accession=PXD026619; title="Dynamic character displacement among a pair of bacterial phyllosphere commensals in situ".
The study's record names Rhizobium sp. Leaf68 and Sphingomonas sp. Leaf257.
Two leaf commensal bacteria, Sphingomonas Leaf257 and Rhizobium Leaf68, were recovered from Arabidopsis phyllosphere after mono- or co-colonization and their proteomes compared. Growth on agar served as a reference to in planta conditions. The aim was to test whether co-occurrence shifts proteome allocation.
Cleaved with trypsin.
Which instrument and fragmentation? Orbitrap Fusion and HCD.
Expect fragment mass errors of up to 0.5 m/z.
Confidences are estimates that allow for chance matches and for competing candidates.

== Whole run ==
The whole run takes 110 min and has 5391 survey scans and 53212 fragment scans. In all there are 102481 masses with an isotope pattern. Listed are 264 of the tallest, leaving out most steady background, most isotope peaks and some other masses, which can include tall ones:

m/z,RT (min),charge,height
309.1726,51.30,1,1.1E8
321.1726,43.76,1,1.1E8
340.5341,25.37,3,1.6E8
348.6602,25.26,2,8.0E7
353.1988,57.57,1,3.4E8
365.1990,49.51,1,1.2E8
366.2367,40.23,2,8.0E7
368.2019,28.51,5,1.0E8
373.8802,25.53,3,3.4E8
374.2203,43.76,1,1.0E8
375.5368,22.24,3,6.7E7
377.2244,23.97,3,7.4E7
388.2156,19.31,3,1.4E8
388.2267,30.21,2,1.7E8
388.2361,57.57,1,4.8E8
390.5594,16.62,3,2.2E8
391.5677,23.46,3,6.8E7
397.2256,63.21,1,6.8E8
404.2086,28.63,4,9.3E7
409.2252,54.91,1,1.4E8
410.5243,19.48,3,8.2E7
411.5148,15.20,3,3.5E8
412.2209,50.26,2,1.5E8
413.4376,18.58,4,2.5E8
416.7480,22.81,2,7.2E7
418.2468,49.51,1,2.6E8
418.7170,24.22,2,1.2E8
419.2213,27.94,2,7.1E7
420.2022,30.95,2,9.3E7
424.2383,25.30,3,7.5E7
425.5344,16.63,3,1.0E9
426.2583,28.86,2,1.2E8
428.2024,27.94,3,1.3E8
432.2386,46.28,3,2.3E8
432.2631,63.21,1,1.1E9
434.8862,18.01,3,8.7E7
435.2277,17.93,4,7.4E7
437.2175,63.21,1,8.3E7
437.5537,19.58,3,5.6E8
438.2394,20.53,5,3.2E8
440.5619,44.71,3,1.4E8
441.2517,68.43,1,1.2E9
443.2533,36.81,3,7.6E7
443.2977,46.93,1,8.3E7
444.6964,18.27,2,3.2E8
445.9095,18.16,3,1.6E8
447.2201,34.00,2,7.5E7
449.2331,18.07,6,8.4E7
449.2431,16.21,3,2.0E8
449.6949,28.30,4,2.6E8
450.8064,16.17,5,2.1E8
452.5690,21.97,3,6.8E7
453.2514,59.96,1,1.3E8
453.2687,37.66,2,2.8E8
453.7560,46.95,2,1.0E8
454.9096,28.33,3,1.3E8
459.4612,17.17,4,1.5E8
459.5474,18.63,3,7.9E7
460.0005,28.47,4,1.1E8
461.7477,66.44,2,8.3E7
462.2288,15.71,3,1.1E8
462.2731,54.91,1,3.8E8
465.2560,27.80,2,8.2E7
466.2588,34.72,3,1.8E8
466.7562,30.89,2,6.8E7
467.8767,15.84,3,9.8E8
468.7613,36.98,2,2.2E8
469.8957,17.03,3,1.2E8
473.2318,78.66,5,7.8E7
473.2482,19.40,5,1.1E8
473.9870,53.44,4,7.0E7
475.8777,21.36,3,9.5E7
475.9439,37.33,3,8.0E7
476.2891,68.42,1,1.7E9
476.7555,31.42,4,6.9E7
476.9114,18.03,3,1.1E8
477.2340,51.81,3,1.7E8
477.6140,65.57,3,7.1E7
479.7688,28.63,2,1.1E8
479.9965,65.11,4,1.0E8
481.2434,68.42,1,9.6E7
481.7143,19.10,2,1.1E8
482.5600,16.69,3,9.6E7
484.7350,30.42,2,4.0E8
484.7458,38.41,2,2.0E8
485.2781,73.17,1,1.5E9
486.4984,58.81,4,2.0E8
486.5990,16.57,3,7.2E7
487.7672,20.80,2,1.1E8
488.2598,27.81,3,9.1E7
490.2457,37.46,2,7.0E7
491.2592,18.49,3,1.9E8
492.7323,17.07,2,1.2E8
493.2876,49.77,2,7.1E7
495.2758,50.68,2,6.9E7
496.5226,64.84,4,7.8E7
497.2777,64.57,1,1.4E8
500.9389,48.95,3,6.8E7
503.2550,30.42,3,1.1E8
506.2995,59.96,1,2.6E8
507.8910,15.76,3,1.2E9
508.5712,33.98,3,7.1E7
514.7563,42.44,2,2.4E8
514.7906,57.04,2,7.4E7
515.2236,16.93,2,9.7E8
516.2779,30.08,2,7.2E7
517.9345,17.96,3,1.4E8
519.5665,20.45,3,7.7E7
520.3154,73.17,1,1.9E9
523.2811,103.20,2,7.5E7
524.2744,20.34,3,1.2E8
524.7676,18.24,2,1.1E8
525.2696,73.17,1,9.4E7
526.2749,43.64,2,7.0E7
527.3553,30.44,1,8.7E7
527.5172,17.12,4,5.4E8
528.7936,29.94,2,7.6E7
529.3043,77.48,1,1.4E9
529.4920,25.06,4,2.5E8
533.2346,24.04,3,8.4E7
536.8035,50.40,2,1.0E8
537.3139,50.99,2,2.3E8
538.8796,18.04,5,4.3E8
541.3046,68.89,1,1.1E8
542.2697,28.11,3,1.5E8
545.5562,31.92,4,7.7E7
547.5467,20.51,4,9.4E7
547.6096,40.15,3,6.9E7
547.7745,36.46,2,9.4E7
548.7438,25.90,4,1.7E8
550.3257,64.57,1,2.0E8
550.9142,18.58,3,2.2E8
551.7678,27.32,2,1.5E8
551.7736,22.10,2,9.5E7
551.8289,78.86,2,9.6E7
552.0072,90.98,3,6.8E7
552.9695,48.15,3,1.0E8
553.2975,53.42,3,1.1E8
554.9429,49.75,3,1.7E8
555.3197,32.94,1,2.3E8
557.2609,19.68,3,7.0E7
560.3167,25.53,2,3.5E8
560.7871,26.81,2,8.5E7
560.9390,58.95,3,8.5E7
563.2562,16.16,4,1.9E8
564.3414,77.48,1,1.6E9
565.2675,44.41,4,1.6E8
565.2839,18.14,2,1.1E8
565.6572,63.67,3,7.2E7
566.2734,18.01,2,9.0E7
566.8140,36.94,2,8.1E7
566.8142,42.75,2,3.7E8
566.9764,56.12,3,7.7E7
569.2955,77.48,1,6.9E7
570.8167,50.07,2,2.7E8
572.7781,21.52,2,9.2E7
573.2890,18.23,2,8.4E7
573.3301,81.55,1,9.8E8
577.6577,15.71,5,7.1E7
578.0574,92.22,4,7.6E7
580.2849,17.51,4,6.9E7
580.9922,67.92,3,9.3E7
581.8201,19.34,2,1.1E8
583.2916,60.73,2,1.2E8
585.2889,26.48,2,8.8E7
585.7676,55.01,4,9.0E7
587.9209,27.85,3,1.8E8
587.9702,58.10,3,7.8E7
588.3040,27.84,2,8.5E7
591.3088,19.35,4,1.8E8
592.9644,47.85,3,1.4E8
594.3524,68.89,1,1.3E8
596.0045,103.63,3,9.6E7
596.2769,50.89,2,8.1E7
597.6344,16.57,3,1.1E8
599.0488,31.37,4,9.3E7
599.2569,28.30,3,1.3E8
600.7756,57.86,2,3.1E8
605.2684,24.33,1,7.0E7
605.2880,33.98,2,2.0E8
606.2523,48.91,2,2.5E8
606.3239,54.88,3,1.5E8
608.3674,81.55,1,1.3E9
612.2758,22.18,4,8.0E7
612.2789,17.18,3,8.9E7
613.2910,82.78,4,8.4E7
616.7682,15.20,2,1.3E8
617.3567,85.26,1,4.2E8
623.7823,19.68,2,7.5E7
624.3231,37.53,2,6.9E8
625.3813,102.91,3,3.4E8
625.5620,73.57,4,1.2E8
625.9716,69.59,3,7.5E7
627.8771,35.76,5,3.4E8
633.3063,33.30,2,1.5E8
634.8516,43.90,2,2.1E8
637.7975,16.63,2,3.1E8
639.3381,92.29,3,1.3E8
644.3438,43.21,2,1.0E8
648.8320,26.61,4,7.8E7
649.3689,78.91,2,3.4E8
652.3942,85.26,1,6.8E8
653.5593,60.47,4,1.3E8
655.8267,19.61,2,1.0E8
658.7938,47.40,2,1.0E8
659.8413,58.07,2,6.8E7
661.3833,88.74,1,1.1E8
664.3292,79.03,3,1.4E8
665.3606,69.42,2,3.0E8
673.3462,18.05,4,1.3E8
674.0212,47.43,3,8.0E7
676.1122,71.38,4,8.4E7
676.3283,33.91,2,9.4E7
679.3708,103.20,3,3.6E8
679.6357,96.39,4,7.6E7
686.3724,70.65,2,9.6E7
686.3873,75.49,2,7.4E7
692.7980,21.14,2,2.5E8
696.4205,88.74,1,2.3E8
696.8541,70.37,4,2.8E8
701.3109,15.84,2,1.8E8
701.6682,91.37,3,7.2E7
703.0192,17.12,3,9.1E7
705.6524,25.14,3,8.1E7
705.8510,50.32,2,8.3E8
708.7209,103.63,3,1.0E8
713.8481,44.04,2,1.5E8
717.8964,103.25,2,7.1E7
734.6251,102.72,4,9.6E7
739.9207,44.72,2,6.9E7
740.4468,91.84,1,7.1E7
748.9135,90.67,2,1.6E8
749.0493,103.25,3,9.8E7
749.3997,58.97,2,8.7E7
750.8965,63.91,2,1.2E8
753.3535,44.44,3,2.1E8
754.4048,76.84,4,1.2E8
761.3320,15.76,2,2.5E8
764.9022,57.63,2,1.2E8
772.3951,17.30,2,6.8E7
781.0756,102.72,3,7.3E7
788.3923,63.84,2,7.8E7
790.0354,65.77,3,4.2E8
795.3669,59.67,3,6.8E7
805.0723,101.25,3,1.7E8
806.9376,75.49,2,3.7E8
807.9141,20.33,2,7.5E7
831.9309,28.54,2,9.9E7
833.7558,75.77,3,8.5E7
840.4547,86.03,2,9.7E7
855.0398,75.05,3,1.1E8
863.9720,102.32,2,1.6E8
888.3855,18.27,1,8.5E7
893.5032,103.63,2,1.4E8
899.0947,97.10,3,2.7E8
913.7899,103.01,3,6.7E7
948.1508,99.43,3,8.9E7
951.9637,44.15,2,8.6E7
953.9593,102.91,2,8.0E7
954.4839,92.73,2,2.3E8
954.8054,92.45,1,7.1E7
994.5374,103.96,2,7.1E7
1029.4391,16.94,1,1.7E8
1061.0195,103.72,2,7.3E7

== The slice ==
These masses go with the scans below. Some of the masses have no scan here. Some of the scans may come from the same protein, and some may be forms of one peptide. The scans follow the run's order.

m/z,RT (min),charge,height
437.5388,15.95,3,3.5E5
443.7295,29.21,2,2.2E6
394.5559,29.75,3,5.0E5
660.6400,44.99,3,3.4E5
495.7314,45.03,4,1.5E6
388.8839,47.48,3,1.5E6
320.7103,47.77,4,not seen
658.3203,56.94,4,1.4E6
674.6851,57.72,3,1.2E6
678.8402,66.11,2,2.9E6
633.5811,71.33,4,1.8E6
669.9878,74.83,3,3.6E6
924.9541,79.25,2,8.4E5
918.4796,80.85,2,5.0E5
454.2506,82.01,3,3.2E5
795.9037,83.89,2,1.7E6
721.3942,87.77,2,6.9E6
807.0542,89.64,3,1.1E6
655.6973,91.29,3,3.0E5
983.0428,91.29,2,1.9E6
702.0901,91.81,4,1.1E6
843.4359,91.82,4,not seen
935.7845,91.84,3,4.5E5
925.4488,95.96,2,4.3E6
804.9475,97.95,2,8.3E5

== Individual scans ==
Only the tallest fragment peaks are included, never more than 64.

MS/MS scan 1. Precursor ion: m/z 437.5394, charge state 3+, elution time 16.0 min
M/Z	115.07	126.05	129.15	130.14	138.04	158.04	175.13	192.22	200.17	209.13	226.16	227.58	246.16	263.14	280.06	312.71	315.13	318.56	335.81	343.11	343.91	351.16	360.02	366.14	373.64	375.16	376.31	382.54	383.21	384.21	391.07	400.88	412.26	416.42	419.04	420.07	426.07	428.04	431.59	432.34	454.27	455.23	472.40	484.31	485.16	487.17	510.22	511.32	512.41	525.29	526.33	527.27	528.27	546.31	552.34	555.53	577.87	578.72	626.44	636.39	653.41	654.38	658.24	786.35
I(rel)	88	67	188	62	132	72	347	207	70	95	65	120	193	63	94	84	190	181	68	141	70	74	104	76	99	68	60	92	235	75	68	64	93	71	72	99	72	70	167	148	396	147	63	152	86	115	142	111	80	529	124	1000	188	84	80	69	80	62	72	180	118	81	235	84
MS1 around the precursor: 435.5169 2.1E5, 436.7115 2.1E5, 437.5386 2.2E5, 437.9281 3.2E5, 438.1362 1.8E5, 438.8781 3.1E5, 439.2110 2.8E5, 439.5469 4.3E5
Leading candidate: [Carbamyl]-RDPDMQAAHAR (prob. 85%)
Protein: Alkaline phosphatase D family protein (N4G62_11115, A0ABU5LRN7, Sphingomonas sanguinis)
Peak assignments: y1 175.13, y3(2+) 192.22, b1 200.17, y4(2+) 227.58, y2 246.16, y5(2+) 263.14, b2 315.13, y3 383.21, b3 412.26, precursor-18(3+) 431.59, y4 454.27, y4 isotope 455.23, b4-17 510.22, y5 525.29, y5 isotope 526.33, b4 527.27, b4 isotope 528.27, y6 653.41, b5 658.24, b6 786.35

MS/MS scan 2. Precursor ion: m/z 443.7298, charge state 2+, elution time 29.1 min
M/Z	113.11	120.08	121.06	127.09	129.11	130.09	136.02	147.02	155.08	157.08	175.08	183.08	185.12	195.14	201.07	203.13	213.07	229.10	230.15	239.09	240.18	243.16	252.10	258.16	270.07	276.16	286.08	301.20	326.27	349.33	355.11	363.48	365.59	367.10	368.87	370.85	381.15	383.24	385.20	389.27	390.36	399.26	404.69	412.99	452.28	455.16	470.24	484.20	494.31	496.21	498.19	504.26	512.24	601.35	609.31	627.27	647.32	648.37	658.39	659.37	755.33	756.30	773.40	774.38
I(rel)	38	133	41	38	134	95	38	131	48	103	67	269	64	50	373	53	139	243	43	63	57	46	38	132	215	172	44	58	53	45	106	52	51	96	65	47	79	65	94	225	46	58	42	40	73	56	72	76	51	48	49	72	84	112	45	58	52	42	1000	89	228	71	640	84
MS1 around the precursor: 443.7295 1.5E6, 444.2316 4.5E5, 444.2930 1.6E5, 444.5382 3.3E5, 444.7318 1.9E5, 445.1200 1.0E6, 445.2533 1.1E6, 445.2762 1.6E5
Leading candidate: IDGPDLEK (prob. 99%)
Protein: Alkaline phosphatase D family protein (N4G62_11115, A0ABU5LRN7, Sphingomonas sanguinis)
Peak assignments: y1-18 129.11, y1 147.02, a2 201.07, b2 229.10, a3 or y2-18 258.16, y2 276.16, b3 286.08, y5(2+) 301.20, b4 383.24, y3 389.27, y3 isotope 390.36, a5 470.24, b5 498.19, y4 504.26, y5 601.35, y6 658.39, y6 isotope 659.37, y7-18 755.33, y7 773.40, y7 isotope 774.38

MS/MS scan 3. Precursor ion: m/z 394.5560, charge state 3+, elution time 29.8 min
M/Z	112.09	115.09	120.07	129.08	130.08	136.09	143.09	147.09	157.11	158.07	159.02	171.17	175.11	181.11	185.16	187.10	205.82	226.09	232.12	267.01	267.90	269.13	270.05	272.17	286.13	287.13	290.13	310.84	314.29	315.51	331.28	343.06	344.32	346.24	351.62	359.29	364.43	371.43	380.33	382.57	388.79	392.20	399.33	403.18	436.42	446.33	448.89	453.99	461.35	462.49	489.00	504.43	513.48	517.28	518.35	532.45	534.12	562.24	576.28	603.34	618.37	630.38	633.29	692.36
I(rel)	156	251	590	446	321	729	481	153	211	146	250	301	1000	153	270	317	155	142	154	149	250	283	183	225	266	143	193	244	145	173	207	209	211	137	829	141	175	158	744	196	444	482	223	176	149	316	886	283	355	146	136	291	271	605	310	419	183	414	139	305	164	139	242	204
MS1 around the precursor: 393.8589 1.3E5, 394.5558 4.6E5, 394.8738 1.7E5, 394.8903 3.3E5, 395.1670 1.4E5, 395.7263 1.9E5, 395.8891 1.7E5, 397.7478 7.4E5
Leading candidate: ERLYAAFRR (prob. 99%)
Protein: a variant or close relative of Alkaline phosphatase D family protein (N4G62_11115, A0ABU5LRN7, Sphingomonas sanguinis)
Peak assignments: Imm-F 120.07, Imm-Y 136.09, y1 175.11, b2-17 269.13, b2 286.13, y5(2+) 310.84, y2 331.28, y8(3+) 351.62, precursor-18(3+) 388.79, y6(2+) 392.20, b3 399.33, y7(2+) 448.89, b8(2+) 504.43, b4 562.24, b5 633.29

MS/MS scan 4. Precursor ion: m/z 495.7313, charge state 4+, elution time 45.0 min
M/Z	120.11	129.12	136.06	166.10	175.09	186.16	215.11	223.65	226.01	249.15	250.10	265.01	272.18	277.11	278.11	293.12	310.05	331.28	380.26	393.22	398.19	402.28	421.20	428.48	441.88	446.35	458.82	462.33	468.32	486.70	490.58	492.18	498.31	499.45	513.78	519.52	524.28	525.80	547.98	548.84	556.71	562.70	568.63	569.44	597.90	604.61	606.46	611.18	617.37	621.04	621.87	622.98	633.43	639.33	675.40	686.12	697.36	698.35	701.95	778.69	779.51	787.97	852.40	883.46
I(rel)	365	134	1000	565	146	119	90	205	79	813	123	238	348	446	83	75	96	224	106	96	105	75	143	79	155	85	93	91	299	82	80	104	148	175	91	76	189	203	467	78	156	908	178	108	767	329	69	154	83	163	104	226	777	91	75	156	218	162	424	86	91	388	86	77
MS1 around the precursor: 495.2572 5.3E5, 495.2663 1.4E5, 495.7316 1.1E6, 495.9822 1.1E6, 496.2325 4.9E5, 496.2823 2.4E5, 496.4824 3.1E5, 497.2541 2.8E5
Leading candidate: LYEGDHAFMLQNDDRR (prob. 99%)
Protein: Glycerol-3-phosphate dehydrogenase (N4G62_18325, A0ABU5LVN0, Sphingomonas sanguinis)
Peak assignments: Imm-F 120.11, Imm-Y 136.06, y2(2+) 166.10, y1 175.09, a2 249.15, b2 277.11, y2 331.28, y6(2+) 402.28, y3 446.35, y8(2+) 524.28, y13(3+) 525.80, y9(2+) 597.90, y10(2+) 633.43, y5 675.40, b6-18 697.36, y11(2+) 701.95, y13(2+) 787.97, y14(2+) 852.40

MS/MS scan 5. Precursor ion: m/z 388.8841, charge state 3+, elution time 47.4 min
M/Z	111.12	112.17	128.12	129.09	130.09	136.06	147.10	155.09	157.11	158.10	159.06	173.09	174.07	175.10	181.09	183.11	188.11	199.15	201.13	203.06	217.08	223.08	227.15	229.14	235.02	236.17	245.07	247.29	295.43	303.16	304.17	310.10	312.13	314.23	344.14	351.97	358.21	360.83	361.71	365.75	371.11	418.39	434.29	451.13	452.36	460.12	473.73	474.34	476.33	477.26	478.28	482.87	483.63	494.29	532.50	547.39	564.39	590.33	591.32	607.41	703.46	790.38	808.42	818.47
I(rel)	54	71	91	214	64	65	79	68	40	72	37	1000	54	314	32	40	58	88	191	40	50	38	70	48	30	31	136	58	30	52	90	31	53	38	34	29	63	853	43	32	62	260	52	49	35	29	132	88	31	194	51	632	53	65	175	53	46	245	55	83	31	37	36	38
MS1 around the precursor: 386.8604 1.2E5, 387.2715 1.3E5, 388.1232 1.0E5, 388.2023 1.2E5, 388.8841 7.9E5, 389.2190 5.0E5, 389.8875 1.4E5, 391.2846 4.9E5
Leading candidate: TVEDILYRR (prob. 98%)
Protein: Glycerol-3-phosphate dehydrogenase (N4G62_18325, A0ABU5LVN0, Sphingomonas sanguinis)
Peak assignments: Imm-Y 136.06, a2 173.09, y1 175.10, b2-18 183.11, b2 201.13, y4(2+) 304.17, b3-18 312.13, y5(2+) 360.83, y6(2+) 418.39, y7-18(2+) 473.73, y3-17 477.26, y3-17 isotope 478.28, y7(2+) 482.87, y3 494.29, y8(2+) 532.50, y4-17 590.33, y4-17 isotope 591.32, y4 607.41

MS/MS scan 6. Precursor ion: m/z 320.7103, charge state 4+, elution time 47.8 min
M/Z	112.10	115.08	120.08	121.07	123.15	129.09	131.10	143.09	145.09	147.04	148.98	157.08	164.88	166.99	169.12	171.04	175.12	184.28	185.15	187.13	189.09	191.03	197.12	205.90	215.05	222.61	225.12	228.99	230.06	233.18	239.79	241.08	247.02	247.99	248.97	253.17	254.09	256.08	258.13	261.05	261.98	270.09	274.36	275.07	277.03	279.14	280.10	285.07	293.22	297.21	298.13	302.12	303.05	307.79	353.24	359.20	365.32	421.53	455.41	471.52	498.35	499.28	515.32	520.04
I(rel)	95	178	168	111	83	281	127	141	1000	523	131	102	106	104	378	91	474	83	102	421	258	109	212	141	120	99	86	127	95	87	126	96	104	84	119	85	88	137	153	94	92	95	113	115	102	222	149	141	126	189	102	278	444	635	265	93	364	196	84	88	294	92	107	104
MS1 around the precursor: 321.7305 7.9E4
Leading candidate: IKPVLDVAIRR (prob. 95%)
Protein: ANTAR domain-containing protein (N4G62_09690, A0ABU5LQT0, Sphingomonas sanguinis)
Peak assignments: y1 175.12, y5(2+) 307.79, y6(2+) 365.32, y8(2+) 471.52, y4 515.32, y9(2+) 520.04

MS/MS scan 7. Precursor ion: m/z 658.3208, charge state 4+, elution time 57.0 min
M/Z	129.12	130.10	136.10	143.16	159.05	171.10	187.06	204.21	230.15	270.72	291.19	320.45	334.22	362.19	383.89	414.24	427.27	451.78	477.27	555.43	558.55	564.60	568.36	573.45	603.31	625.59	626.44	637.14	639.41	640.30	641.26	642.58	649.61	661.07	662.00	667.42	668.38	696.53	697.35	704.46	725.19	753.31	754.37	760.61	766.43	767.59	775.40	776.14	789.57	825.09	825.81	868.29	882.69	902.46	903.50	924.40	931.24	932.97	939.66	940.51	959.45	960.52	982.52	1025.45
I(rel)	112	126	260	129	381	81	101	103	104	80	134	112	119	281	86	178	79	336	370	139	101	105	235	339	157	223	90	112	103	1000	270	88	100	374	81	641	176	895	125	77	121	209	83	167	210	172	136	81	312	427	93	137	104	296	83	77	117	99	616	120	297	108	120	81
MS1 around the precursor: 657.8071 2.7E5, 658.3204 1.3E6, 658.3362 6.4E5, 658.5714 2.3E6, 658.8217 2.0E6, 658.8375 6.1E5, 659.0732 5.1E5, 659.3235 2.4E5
Leading candidate: not identified

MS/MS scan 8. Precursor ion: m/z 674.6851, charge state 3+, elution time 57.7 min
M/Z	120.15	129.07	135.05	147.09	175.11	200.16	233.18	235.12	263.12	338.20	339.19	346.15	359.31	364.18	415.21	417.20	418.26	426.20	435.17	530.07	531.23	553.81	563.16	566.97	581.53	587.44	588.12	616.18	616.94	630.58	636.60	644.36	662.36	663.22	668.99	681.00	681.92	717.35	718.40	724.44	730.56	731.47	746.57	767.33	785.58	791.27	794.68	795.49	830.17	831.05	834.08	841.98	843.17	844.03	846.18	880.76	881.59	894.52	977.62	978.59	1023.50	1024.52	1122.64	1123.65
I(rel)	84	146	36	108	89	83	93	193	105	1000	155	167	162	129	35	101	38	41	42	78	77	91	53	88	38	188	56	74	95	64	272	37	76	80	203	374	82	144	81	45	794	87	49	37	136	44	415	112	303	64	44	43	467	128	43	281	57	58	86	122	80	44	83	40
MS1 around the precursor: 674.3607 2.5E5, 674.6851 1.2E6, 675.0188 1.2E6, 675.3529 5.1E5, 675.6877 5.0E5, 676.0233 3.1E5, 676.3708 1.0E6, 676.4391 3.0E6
Leading candidate: DFTAKVEVAGLQPGRDYR (prob. 99%)
Protein: Alkaline phosphatase D family protein (N4G62_11115, A0ABU5LRN7, Sphingomonas sanguinis)
Peak assignments: Imm-F 120.15, y1 175.11, a2 235.12, b2 263.12, y2 338.20, b3-18 346.15, b3 364.18, b4-18 417.20, b4-18 isotope 418.26, y14(3+) 530.07, y15(3+) 553.81, b5 563.16, y10(2+) 566.97, y16(3+) 587.44, y17(3+) 636.60, b6-18 644.36, b6 662.36, precursor-18(3+) 668.99, y12(2+) 681.00, y13(2+) 730.56, b15(2+) or y14-18(2+) 785.58, b7 791.27, y14(2+) 794.68, y15(2+) 830.17, b16-18(2+) 834.08, b16(2+) 843.17, y16(2+) 880.76

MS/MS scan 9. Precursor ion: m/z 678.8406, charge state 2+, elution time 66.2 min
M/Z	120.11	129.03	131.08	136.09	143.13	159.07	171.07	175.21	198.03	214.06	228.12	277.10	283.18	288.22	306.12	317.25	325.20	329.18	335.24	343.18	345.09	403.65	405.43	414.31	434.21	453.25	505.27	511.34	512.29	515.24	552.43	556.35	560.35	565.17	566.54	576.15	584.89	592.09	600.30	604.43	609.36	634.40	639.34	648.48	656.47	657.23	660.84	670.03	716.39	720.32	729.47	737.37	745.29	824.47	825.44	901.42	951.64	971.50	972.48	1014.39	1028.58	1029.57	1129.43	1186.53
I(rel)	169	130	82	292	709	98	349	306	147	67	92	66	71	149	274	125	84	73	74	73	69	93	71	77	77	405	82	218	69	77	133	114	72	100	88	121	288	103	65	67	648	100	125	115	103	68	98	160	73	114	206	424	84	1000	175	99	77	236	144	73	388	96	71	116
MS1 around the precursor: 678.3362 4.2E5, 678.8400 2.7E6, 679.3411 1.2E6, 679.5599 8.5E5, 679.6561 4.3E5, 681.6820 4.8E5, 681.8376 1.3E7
Leading candidate: AVGTGFAQGVFM[Oxidation]R (prob. 99%)
Protein: Holo-[acyl-carrier-protein] synthase (acpS, A0A147HRK1, Sphingomonas sanguinis)
Peak assignments: Imm-F 120.11, a2 143.13, b2 171.07, y1 175.21, b3 228.12, b4 329.18, b6-18 515.24, y10-18(2+) 556.35, b7 604.43, y12-18(2+) 634.40, precursor-18(2+) 670.03, y7 824.47, y7 isotope 825.44, y8 971.50, y8 isotope 972.48, y9 1028.58, y9 isotope 1029.57, y11 1186.53

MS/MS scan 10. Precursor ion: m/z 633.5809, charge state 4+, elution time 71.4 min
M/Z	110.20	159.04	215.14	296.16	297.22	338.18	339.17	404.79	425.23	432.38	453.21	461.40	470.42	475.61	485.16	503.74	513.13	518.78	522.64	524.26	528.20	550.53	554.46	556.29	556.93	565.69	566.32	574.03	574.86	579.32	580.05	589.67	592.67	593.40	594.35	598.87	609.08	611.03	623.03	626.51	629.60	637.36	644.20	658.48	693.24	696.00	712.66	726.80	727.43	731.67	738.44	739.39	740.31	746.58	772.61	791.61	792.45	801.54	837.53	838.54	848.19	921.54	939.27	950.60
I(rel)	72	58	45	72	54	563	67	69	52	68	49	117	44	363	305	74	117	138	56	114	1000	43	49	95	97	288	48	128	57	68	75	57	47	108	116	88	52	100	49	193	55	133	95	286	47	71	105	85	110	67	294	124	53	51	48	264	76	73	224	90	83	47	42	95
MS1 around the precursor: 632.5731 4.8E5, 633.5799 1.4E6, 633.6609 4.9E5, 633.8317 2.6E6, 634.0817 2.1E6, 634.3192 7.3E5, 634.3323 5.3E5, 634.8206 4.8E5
Leading candidate: TGHQ[Deamidated]LNRLPEPAHEIVTLADYR (prob. 65%); else TGHQLN[Deamidated]RLPEPAHEIVTLADYR (prob. 30%)
These differ only in where the modification sits.
Protein: Alkaline phosphatase D family protein (N4G62_11115, A0ABU5LRN7, Sphingomonas sanguinis)
Peak assignments (top candidate): Imm-H 110.20, b2 159.04, b3 296.16, y2 338.18, b7(2+) 404.79, b4 425.23, y3 453.21, b8(2+) 461.40, y8(2+) 475.61, b13(3+) 485.16, y4 524.26, b14(3+) 528.20, b16(3+) 598.87, b11(2+) 623.03, y5 637.36, y11(2+) 644.20, b12(2+) 658.48, y6 738.44, y6 isotope 739.39, b14(2+) 791.61, y7 837.53, y7 isotope 838.54, b15(2+) 848.19, b8 921.54, y8 950.60

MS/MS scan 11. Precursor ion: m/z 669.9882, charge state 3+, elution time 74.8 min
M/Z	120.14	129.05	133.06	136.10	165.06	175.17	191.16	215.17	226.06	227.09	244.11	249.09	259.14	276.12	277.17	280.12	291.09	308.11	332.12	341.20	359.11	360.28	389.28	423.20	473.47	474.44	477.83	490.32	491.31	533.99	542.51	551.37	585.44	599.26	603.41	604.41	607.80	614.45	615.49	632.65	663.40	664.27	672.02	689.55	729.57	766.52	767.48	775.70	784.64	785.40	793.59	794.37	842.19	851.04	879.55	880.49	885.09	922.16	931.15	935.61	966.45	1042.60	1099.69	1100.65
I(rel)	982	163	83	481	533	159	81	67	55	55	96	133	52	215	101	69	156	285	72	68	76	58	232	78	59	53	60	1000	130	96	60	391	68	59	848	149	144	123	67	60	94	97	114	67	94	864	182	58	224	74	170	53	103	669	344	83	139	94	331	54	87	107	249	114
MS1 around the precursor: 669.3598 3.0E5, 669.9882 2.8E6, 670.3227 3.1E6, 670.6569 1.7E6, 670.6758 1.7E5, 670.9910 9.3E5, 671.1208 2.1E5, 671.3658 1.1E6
Leading candidate: FC[Carbamidomethyl]DQDDKGYLYLTLTR (prob. 99%)
Protein: Alkaline phosphatase D family protein (N4G62_11115, A0ABU5LRN7, Sphingomonas sanguinis)
Peak assignments: Imm-F 120.14, Imm-Y 136.10, y1 175.17, y2-17 259.14, y2 276.12, a2 280.12, b2 308.11, y3 389.28, b3 423.20, y4 490.32, y4 isotope 491.31, b4 551.37, y5-18 585.44, y5 603.41, y5 isotope 604.41, y10(2+) 614.45, precursor-18(3+) 664.27, y11(2+) 672.02, y12(2+) 729.57, y6 766.52, y6 isotope 767.48, y13-18(2+) 784.64, y13(2+) 793.59, y14-18(2+) 842.19, y14(2+) 851.04, y7 879.55, y7 isotope 880.49, y15-18(2+) 922.16, y15(2+) 931.15, b8 966.45, y8 1042.60, y9 1099.69, y9 isotope 1100.65

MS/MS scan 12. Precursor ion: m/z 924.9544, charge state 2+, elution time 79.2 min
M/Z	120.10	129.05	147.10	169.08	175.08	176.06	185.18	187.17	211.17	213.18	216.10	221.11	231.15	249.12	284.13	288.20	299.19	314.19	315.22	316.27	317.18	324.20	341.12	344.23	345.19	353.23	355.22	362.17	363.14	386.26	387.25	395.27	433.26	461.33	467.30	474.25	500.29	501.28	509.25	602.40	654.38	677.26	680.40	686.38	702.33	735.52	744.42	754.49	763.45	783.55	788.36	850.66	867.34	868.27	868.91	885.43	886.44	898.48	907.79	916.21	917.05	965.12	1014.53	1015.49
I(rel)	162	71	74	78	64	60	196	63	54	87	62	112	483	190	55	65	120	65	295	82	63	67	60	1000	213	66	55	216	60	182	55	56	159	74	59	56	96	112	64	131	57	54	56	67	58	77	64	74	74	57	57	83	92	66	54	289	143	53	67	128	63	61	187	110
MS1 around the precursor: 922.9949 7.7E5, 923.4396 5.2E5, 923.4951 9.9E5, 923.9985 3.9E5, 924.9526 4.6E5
Leading candidate: FTLVGTTDEPWTDAPAK (prob. 99%)
Protein: Glycerol-3-phosphate dehydrogenase (N4G62_18325, A0ABU5LVN0, Sphingomonas sanguinis)
Peak assignments: y1-18 129.05, y1 147.10, a2 221.11, b2-18 231.15, b2 249.12, y3 315.22, b3-18 344.23, b3 362.17, b3 isotope 363.14, y4 386.26, y4 isotope 387.25, a4 433.26, b4 461.33, b5-18 500.29, y5 501.28, y6 602.40, b7-18 702.33, y14(2+) 744.42, y7 788.36, y8 885.43, y8 isotope 886.44, precursor-18(2+) 916.21, y9 1014.53, y9 isotope 1015.49

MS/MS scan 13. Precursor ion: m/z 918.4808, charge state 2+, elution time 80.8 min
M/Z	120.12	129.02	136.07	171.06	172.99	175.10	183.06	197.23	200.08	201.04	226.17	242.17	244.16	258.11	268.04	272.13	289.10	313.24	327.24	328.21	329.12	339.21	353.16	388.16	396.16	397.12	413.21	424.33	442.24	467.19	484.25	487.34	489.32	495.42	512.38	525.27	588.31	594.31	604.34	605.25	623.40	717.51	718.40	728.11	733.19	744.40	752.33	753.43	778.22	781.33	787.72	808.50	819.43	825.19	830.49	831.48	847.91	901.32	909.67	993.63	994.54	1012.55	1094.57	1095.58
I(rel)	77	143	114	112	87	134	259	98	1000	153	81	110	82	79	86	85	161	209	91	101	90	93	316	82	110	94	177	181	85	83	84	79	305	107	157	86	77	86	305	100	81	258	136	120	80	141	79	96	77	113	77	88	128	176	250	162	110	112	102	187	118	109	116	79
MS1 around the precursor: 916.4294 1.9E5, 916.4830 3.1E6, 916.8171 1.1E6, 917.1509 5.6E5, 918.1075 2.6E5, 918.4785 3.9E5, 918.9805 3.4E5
Leading candidate: AQIGAAETTYLLDTVNR (prob. 99%)
Protein: Glycerol-3-phosphate dehydrogenase (N4G62_18325, A0ABU5LVN0, Sphingomonas sanguinis)
Peak assignments: Imm-Y 136.07, y1 175.10, b2-17 183.06, b2 200.08, y2-17 272.13, y2 289.10, b3 313.24, b4-17 353.16, y3 388.16, a5 413.21, b5-17 424.33, a6 484.25, y4 489.32, b6-17 495.42, b6 512.38, y5 604.34, y5 isotope 605.25, b7-18 623.40, y6 717.51, y6 isotope 718.40, y7 830.49, y7 isotope 831.48, precursor-18(2+) 909.67, y8 993.63, y8 isotope 994.54, y9 1094.57, y9 isotope 1095.58

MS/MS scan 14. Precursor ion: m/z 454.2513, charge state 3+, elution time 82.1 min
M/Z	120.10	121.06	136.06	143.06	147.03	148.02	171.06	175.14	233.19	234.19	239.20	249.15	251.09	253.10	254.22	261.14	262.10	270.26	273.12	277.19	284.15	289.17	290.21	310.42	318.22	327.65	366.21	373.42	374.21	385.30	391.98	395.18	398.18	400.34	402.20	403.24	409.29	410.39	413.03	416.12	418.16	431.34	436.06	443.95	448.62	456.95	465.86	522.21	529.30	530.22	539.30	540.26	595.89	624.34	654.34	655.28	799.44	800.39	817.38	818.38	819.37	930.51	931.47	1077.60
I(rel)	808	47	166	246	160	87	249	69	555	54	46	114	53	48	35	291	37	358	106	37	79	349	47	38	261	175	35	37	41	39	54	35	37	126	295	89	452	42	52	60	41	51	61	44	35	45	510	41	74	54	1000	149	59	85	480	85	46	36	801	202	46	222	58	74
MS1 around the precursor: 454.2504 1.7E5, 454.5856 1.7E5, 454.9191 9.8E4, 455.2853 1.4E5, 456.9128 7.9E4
Leading candidate: LGLFLYDHLGGR (prob. 99%)
Protein: Glycerol-3-phosphate dehydrogenase (N4G62_18325, A0ABU5LVN0, Sphingomonas sanguinis)
Peak assignments: Imm-F 120.10, Imm-Y 136.06, a2 143.06, b2 171.06, y1 175.14, y5(2+) 270.26, y7(3+) or b5(2+) 273.12, b3 284.15, y3 289.17, y6(2+) 327.65, y4-17 385.30, y7-18(2+) 400.34, y4 402.20, y4 isotope 403.24, y7(2+) 409.29, b4 431.34, y8(2+) 465.86, y5 539.30, y5 isotope 540.26, y10(2+) 595.89, y11(2+) 624.34, y6 654.34, y6 isotope 655.28, y7 817.38, y7 isotope 818.38, y8 930.51, y8 isotope 931.47, y9 1077.60

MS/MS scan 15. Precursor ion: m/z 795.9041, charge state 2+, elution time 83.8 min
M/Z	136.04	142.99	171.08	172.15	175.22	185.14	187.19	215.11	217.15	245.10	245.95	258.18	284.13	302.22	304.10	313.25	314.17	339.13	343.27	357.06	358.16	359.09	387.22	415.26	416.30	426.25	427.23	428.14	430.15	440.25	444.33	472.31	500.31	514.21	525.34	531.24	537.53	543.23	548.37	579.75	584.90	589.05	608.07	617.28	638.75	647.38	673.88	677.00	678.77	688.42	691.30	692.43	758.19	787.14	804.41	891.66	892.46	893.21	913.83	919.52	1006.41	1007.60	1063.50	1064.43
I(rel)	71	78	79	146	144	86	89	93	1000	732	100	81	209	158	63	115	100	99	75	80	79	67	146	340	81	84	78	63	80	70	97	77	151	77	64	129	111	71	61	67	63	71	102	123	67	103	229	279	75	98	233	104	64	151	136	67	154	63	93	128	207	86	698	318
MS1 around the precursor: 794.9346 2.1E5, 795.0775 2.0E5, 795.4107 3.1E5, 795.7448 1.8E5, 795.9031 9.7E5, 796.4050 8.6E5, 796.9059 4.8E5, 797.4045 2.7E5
Leading candidate: MIIGLGSDLC[Carbamidomethyl]NIER (prob. 95%)
Protein: Holo-[acyl-carrier-protein] synthase (acpS, A0A147HRK1, Sphingomonas sanguinis)
Peak assignments: y1 175.22, a2 217.15, b2 245.10, y2 304.10, b3 358.16, a4 387.22, b4 415.26, b4 isotope 416.30, a5 500.31, y4-17 514.21, y4 531.24, y10-18(2+) 579.75, y11(2+) 617.28, y12(2+) 673.88, y5 691.30, y5 isotope 692.43, precursor-18(2+) 787.14, y6 804.41, y7 919.52, y8 1006.41, y8 isotope 1007.60, y9 1063.50, y9 isotope 1064.43

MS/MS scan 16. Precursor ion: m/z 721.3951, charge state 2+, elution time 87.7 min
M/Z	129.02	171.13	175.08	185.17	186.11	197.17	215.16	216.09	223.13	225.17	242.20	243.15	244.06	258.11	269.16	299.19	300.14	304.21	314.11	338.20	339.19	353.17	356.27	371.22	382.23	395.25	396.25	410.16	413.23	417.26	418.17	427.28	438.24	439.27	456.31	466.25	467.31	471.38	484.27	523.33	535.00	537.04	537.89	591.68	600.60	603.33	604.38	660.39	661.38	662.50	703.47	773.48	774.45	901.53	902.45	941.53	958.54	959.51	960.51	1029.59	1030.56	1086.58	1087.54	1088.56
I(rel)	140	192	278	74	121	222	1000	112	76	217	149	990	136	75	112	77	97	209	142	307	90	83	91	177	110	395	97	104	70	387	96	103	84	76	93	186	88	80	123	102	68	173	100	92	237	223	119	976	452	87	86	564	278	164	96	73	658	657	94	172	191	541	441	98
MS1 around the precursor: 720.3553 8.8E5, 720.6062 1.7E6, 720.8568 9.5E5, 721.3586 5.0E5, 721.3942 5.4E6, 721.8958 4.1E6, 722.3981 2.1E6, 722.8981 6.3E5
Leading candidate: ELLGAGQLGWIER (prob. 99%)
Protein: Alkaline phosphatase D family protein (N4G62_11115, A0ABU5LRN7, Sphingomonas sanguinis)
Peak assignments: y1 175.08, a2 215.16, b2-18 225.17, b2 243.15, y2 304.21, b3-18 338.20, b3 356.27, b4-18 395.25, b4-18 isotope 396.25, b4 413.23, y3 417.26, y3 isotope 418.17, a5 456.31, b5-18 466.25, b5 484.27, b6-18 523.33, y10-18(2+) 535.00, y11(2+) 600.60, y4 603.33, y5 660.39, y5 isotope 661.38, y6 773.48, y6 isotope 774.45, y7 901.53, y7 isotope 902.45, y8-17 941.53, y8 958.54, y9 1029.59, y10 1086.58, y10 isotope 1087.54

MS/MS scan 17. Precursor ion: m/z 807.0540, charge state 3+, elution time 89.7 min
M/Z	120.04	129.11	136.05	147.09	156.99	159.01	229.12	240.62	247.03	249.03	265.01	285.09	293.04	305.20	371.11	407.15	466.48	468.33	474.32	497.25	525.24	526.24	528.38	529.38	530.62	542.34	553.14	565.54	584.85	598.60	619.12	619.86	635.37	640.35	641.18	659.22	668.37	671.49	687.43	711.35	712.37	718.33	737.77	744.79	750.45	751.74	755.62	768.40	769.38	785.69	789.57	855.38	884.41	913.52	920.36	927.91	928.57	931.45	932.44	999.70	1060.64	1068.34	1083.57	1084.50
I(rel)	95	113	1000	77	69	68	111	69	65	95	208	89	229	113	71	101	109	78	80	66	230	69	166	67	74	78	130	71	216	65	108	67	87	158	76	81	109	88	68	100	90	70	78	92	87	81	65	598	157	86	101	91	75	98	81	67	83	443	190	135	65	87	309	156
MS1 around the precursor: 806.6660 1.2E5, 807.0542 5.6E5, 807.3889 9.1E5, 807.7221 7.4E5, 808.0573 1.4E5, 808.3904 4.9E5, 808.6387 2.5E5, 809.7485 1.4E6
Leading candidate: LDAVVHLGDYIYEYGADGYGTK (prob. 99%)
Protein: Alkaline phosphatase D family protein (N4G62_11115, A0ABU5LRN7, Sphingomonas sanguinis)
Peak assignments: y1-18 129.11, Imm-Y 136.05, y1 147.09, b2 229.12, y3 305.20, y9(2+) 466.48, y4 468.33, y5 525.24, y5 isotope 526.24, b10(2+) 542.34, b6 635.37, y6 640.35, y6 isotope 641.18, b12-18(2+) 671.49, y7 711.35, b13(2+) 744.79, y13(2+) 750.45, y8 768.40, y8 isotope 769.38, b15(2+) 855.38, y9-18 913.52, b9 920.36, y9 931.45, y9 isotope 932.44, b10 1083.57, b10 isotope 1084.50

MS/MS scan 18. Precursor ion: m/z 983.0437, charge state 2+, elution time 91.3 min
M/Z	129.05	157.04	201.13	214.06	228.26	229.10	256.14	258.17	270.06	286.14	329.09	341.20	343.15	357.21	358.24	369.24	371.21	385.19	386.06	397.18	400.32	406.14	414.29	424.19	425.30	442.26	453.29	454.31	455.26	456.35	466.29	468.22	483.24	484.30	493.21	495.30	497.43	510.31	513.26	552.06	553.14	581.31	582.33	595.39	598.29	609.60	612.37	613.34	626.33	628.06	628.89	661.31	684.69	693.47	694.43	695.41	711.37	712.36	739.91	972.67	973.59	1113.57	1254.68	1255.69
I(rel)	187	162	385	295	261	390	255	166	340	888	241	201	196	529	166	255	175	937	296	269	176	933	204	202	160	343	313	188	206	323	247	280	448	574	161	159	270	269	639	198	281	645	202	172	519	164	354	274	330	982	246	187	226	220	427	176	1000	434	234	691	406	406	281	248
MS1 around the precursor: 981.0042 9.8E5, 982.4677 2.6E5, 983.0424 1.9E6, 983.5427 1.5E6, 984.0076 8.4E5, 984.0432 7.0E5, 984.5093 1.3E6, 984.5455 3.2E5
Leading candidate: DIGVVNLPGGAPTLSLTGGAR (prob. 90%)
Protein: Holo-[acyl-carrier-protein] synthase (acpS, A0A147HRK1, Sphingomonas sanguinis)
Peak assignments: y1-18 157.04, a2 201.13, b2 229.10, a3 258.17, b3 286.14, y4-17 343.15, a4 357.21, b4 385.19, b4 isotope 386.06, b5-18 466.29, b5 484.30, b6-17 581.31, b6-17 isotope 582.33, b6 598.29, y14(2+) 628.06, y7 661.31, b7-18 693.47, b7-17 694.43, b7-17 isotope 695.41, b7 711.37, b7 isotope 712.36, y10 972.67, y10 isotope 973.59, y14 1254.68, y14 isotope 1255.69

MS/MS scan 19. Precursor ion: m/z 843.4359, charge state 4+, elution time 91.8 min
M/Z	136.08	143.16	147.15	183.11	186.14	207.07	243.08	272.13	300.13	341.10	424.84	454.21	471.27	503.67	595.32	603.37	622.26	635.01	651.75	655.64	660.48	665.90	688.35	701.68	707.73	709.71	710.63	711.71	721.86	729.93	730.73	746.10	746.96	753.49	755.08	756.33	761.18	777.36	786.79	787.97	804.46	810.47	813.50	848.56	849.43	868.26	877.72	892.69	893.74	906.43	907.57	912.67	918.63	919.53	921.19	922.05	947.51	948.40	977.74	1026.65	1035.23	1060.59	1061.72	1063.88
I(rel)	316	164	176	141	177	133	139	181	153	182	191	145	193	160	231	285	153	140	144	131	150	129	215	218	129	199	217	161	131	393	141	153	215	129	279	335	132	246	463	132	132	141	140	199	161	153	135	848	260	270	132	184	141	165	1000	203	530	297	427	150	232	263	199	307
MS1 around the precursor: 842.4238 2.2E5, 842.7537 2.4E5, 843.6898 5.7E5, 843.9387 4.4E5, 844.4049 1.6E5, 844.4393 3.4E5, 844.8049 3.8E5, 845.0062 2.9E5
Leading candidate: AYGTRVEAVLGQGDLGPDLGGGLHTAEVDYLVK (prob. 90%)
Protein: Glycerol-3-phosphate dehydrogenase (N4G62_18325, A0ABU5LVN0, Sphingomonas sanguinis)
Peak assignments: Imm-Y 136.08, y1 147.15, a2 207.07, b8(2+) 424.84, y21(3+) or b14(2+) 709.71, y14(2+) 729.93, b7 777.36, y15(2+) 786.79, y17(2+) 892.69, y8-17 or a9 919.53, y18(2+) 921.19, b9 947.51, b9 isotope 948.40, y19(2+) 977.74, y20(2+) 1035.23, b10 1060.59, b10 isotope 1061.72, y21(2+) 1063.88

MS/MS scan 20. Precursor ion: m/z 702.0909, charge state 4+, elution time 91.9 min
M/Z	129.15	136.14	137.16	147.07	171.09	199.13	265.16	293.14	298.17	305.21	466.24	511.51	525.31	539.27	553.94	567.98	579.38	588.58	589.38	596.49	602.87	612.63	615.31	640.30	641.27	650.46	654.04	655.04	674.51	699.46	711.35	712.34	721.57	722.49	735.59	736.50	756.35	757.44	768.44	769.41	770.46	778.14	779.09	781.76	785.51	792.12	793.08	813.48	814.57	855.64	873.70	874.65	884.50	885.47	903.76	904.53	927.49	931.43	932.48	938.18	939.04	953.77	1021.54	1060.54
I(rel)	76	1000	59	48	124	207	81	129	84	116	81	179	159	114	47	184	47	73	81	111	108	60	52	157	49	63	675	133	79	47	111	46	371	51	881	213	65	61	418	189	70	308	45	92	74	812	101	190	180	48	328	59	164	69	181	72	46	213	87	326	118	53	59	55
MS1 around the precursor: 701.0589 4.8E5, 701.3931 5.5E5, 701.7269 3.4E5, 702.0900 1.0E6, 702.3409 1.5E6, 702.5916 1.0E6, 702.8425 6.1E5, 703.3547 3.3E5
Relative to scan 17, the neutral mass is about 386.19 Da heavier. The peaks in common include that scan's y1, y3, y5, y6, y7, y8, y9 and y9(2+). Moved by the same mass, divided by the ion's charge: scan 17's b2 to 615.31 (b5 here), b6 to 1021.54 (b9 here), b10(2+) to 735.59 (b13(2+) here), b13(2+) to 938.18 (b16(2+) here).
Leading candidate: TERLDAVVHLGDYIYEYGADGYGTK (prob. 99%)
Protein: Alkaline phosphatase D family protein (N4G62_11115, A0ABU5LRN7, Sphingomonas sanguinis)
Peak assignments: y1-18 129.15, Imm-Y 136.14, y1 147.07, y3 305.21, y9(2+) 466.24, b9(2+) 511.51, y5 525.31, b10(2+) 567.98, b11(2+) 596.49, b5 615.31, y6 640.30, y6 isotope 641.27, b12(2+) 654.04, y7 711.35, y7 isotope 712.34, b13(2+) 735.59, y8 768.44, y8 isotope 769.41, b7 785.51, b14(2+) 792.12, b15(2+) 873.70, b8 884.50, b8 isotope 885.47, y9 931.43, y9 isotope 932.48, b16(2+) 938.18, b9 1021.54

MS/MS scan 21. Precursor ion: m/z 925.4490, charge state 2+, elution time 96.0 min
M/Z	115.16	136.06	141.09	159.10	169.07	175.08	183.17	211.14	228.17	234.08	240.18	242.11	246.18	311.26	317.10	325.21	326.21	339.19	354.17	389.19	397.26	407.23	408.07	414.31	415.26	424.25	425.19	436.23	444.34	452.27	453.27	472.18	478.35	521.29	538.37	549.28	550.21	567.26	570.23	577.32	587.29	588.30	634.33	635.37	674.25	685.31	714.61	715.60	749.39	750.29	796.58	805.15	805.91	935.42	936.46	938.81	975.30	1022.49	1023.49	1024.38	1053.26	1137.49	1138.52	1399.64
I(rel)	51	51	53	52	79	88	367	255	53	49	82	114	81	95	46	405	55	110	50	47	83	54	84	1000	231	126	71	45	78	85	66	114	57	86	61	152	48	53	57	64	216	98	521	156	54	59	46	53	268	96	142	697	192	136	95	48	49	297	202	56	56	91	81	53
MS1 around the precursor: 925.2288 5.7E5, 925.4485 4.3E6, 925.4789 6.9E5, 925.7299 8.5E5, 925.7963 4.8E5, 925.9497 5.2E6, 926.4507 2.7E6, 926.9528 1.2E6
Leading candidate: AGLPLNFDSWDGYPAAR (prob. 99%)
Protein: Alkaline phosphatase D family protein (N4G62_11115, A0ABU5LRN7, Sphingomonas sanguinis)
Peak assignments: Imm-Y 136.06, Imm-W 159.10, y1 175.08, y2-18 228.17, b3 242.11, y2 246.18, a4 311.26, y3 317.10, b4 339.19, y4-17 397.26, y4 414.31, y4 isotope 415.26, a5 424.25, b5 452.27, a6 538.37, b6-17 549.28, b6-17 isotope 550.21, y5 577.32, y6 634.33, y6 isotope 635.37, a7 685.31, y7 749.39, y7 isotope 750.29, y14(2+) 805.15, y8 935.42, y8 isotope 936.46, y9 1022.49, y9 isotope 1023.49, y10 1137.49, y10 isotope 1138.52

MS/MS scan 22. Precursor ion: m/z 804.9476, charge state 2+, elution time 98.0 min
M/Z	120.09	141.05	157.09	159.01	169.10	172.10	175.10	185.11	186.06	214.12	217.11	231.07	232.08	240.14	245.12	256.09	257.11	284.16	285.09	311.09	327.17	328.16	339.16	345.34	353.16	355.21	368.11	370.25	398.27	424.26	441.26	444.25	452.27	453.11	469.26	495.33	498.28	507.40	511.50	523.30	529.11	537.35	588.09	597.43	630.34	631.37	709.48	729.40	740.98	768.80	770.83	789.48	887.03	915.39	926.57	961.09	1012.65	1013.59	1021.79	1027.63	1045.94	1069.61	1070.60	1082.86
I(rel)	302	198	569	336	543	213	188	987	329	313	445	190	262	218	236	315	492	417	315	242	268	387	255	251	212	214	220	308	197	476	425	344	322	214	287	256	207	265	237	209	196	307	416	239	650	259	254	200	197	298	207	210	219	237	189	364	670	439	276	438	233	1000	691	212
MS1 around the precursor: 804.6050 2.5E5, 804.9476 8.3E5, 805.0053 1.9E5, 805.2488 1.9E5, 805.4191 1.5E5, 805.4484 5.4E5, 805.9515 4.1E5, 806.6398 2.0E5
Leading candidate: ALVNAAGPWVADVIGR (prob. 99%)
Protein: Glycerol-3-phosphate dehydrogenase (N4G62_18325, A0ABU5LVN0, Sphingomonas sanguinis)
Peak assignments: a2 157.09, Imm-W 159.01, y1 175.10, b2 185.11, y2-18 214.12, y2 232.08, a3 256.09, b3 284.16, y3-18 327.17, y3 345.34, a4 370.25, b4 398.27, a5 441.26, y4 444.25, b5-17 452.27, b5 469.26, b6-17 523.30, b7 or y12-18(2+) 597.43, y6 630.34, y6 isotope 631.37, y7 729.40, y8 915.39, y9 1012.65, y9 isotope 1013.59, y10 1069.61, y10 isotope 1070.60

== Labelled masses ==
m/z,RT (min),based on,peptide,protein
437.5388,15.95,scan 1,[Carbamyl]-RDPDMQAAHAR,Alkaline phosphatase D family protein (A0ABU5LRN7)
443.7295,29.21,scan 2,IDGPDLEK,Alkaline phosphatase D family protein (A0ABU5LRN7)
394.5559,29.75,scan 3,ERLYAAFRR,a variant or close relative of Alkaline phosphatase D family protein (A0ABU5LRN7)
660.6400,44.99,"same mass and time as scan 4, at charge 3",LYEGDHAFMLQNDDRR,Glycerol-3-phosphate dehydrogenase (A0ABU5LVN0)
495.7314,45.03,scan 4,LYEGDHAFMLQNDDRR,Glycerol-3-phosphate dehydrogenase (A0ABU5LVN0)
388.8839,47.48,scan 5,TVEDILYRR,Glycerol-3-phosphate dehydrogenase (A0ABU5LVN0)
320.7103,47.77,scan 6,IKPVLDVAIRR,ANTAR domain-containing protein (A0ABU5LQT0)
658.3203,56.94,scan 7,unknown,-
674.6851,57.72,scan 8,DFTAKVEVAGLQPGRDYR,Alkaline phosphatase D family protein (A0ABU5LRN7)
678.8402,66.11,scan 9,AVGTGFAQGVFM[Oxidation]R,acpS
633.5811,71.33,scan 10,TGHQ[Deamidated]LNRLPEPAHEIVTLADYR (site uncertain),Alkaline phosphatase D family protein (A0ABU5LRN7)
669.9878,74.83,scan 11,FC[Carbamidomethyl]DQDDKGYLYLTLTR,Alkaline phosphatase D family protein (A0ABU5LRN7)
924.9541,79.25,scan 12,FTLVGTTDEPWTDAPAK,Glycerol-3-phosphate dehydrogenase (A0ABU5LVN0)
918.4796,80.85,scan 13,AQIGAAETTYLLDTVNR,Glycerol-3-phosphate dehydrogenase (A0ABU5LVN0)
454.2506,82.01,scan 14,LGLFLYDHLGGR,Glycerol-3-phosphate dehydrogenase (A0ABU5LVN0)
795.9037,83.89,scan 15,MIIGLGSDLC[Carbamidomethyl]NIER,acpS
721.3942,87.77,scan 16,ELLGAGQLGWIER,Alkaline phosphatase D family protein (A0ABU5LRN7)
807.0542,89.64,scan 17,LDAVVHLGDYIYEYGADGYGTK,Alkaline phosphatase D family protein (A0ABU5LRN7)
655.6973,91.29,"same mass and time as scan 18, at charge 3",DIGVVNLPGGAPTLSLTGGAR,acpS
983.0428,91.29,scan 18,DIGVVNLPGGAPTLSLTGGAR,acpS
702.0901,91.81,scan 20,TERLDAVVHLGDYIYEYGADGYGTK,Alkaline phosphatase D family protein (A0ABU5LRN7)
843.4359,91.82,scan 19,AYGTRVEAVLGQGDLGPDLGGGLHTAEVDYLVK,Glycerol-3-phosphate dehydrogenase (A0ABU5LVN0)
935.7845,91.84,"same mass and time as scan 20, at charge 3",TERLDAVVHLGDYIYEYGADGYGTK,Alkaline phosphatase D family protein (A0ABU5LRN7)
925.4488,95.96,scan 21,AGLPLNFDSWDGYPAAR,Alkaline phosphatase D family protein (A0ABU5LRN7)
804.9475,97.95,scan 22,ALVNAAGPWVADVIGR,Glycerol-3-phosphate dehydrogenase (A0ABU5LVN0)

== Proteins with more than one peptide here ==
- Scans 1, 2, 3, 8, 10, 11, 16, 17, 20 and 21: 10 peptides of Alkaline phosphatase D family protein (N4G62_11115, A0ABU5LRN7, Sphingomonas sanguinis) or of its close relatives.
- Scans 4, 5, 12, 13, 14, 19 and 22: 7 peptides of Glycerol-3-phosphate dehydrogenase (N4G62_18325, A0ABU5LVN0, Sphingomonas sanguinis). These scans cover residues 108-119, 207-222, 245-260, 271-304, 430-462 and 468-476 of its 501 residues.
- Scans 9, 15 and 18: 3 peptides of Holo-[acyl-carrier-protein] synthase (acpS, A0A147HRK1, Sphingomonas sanguinis). These scans cover residues 1-14 and 63-96 of its 136 residues.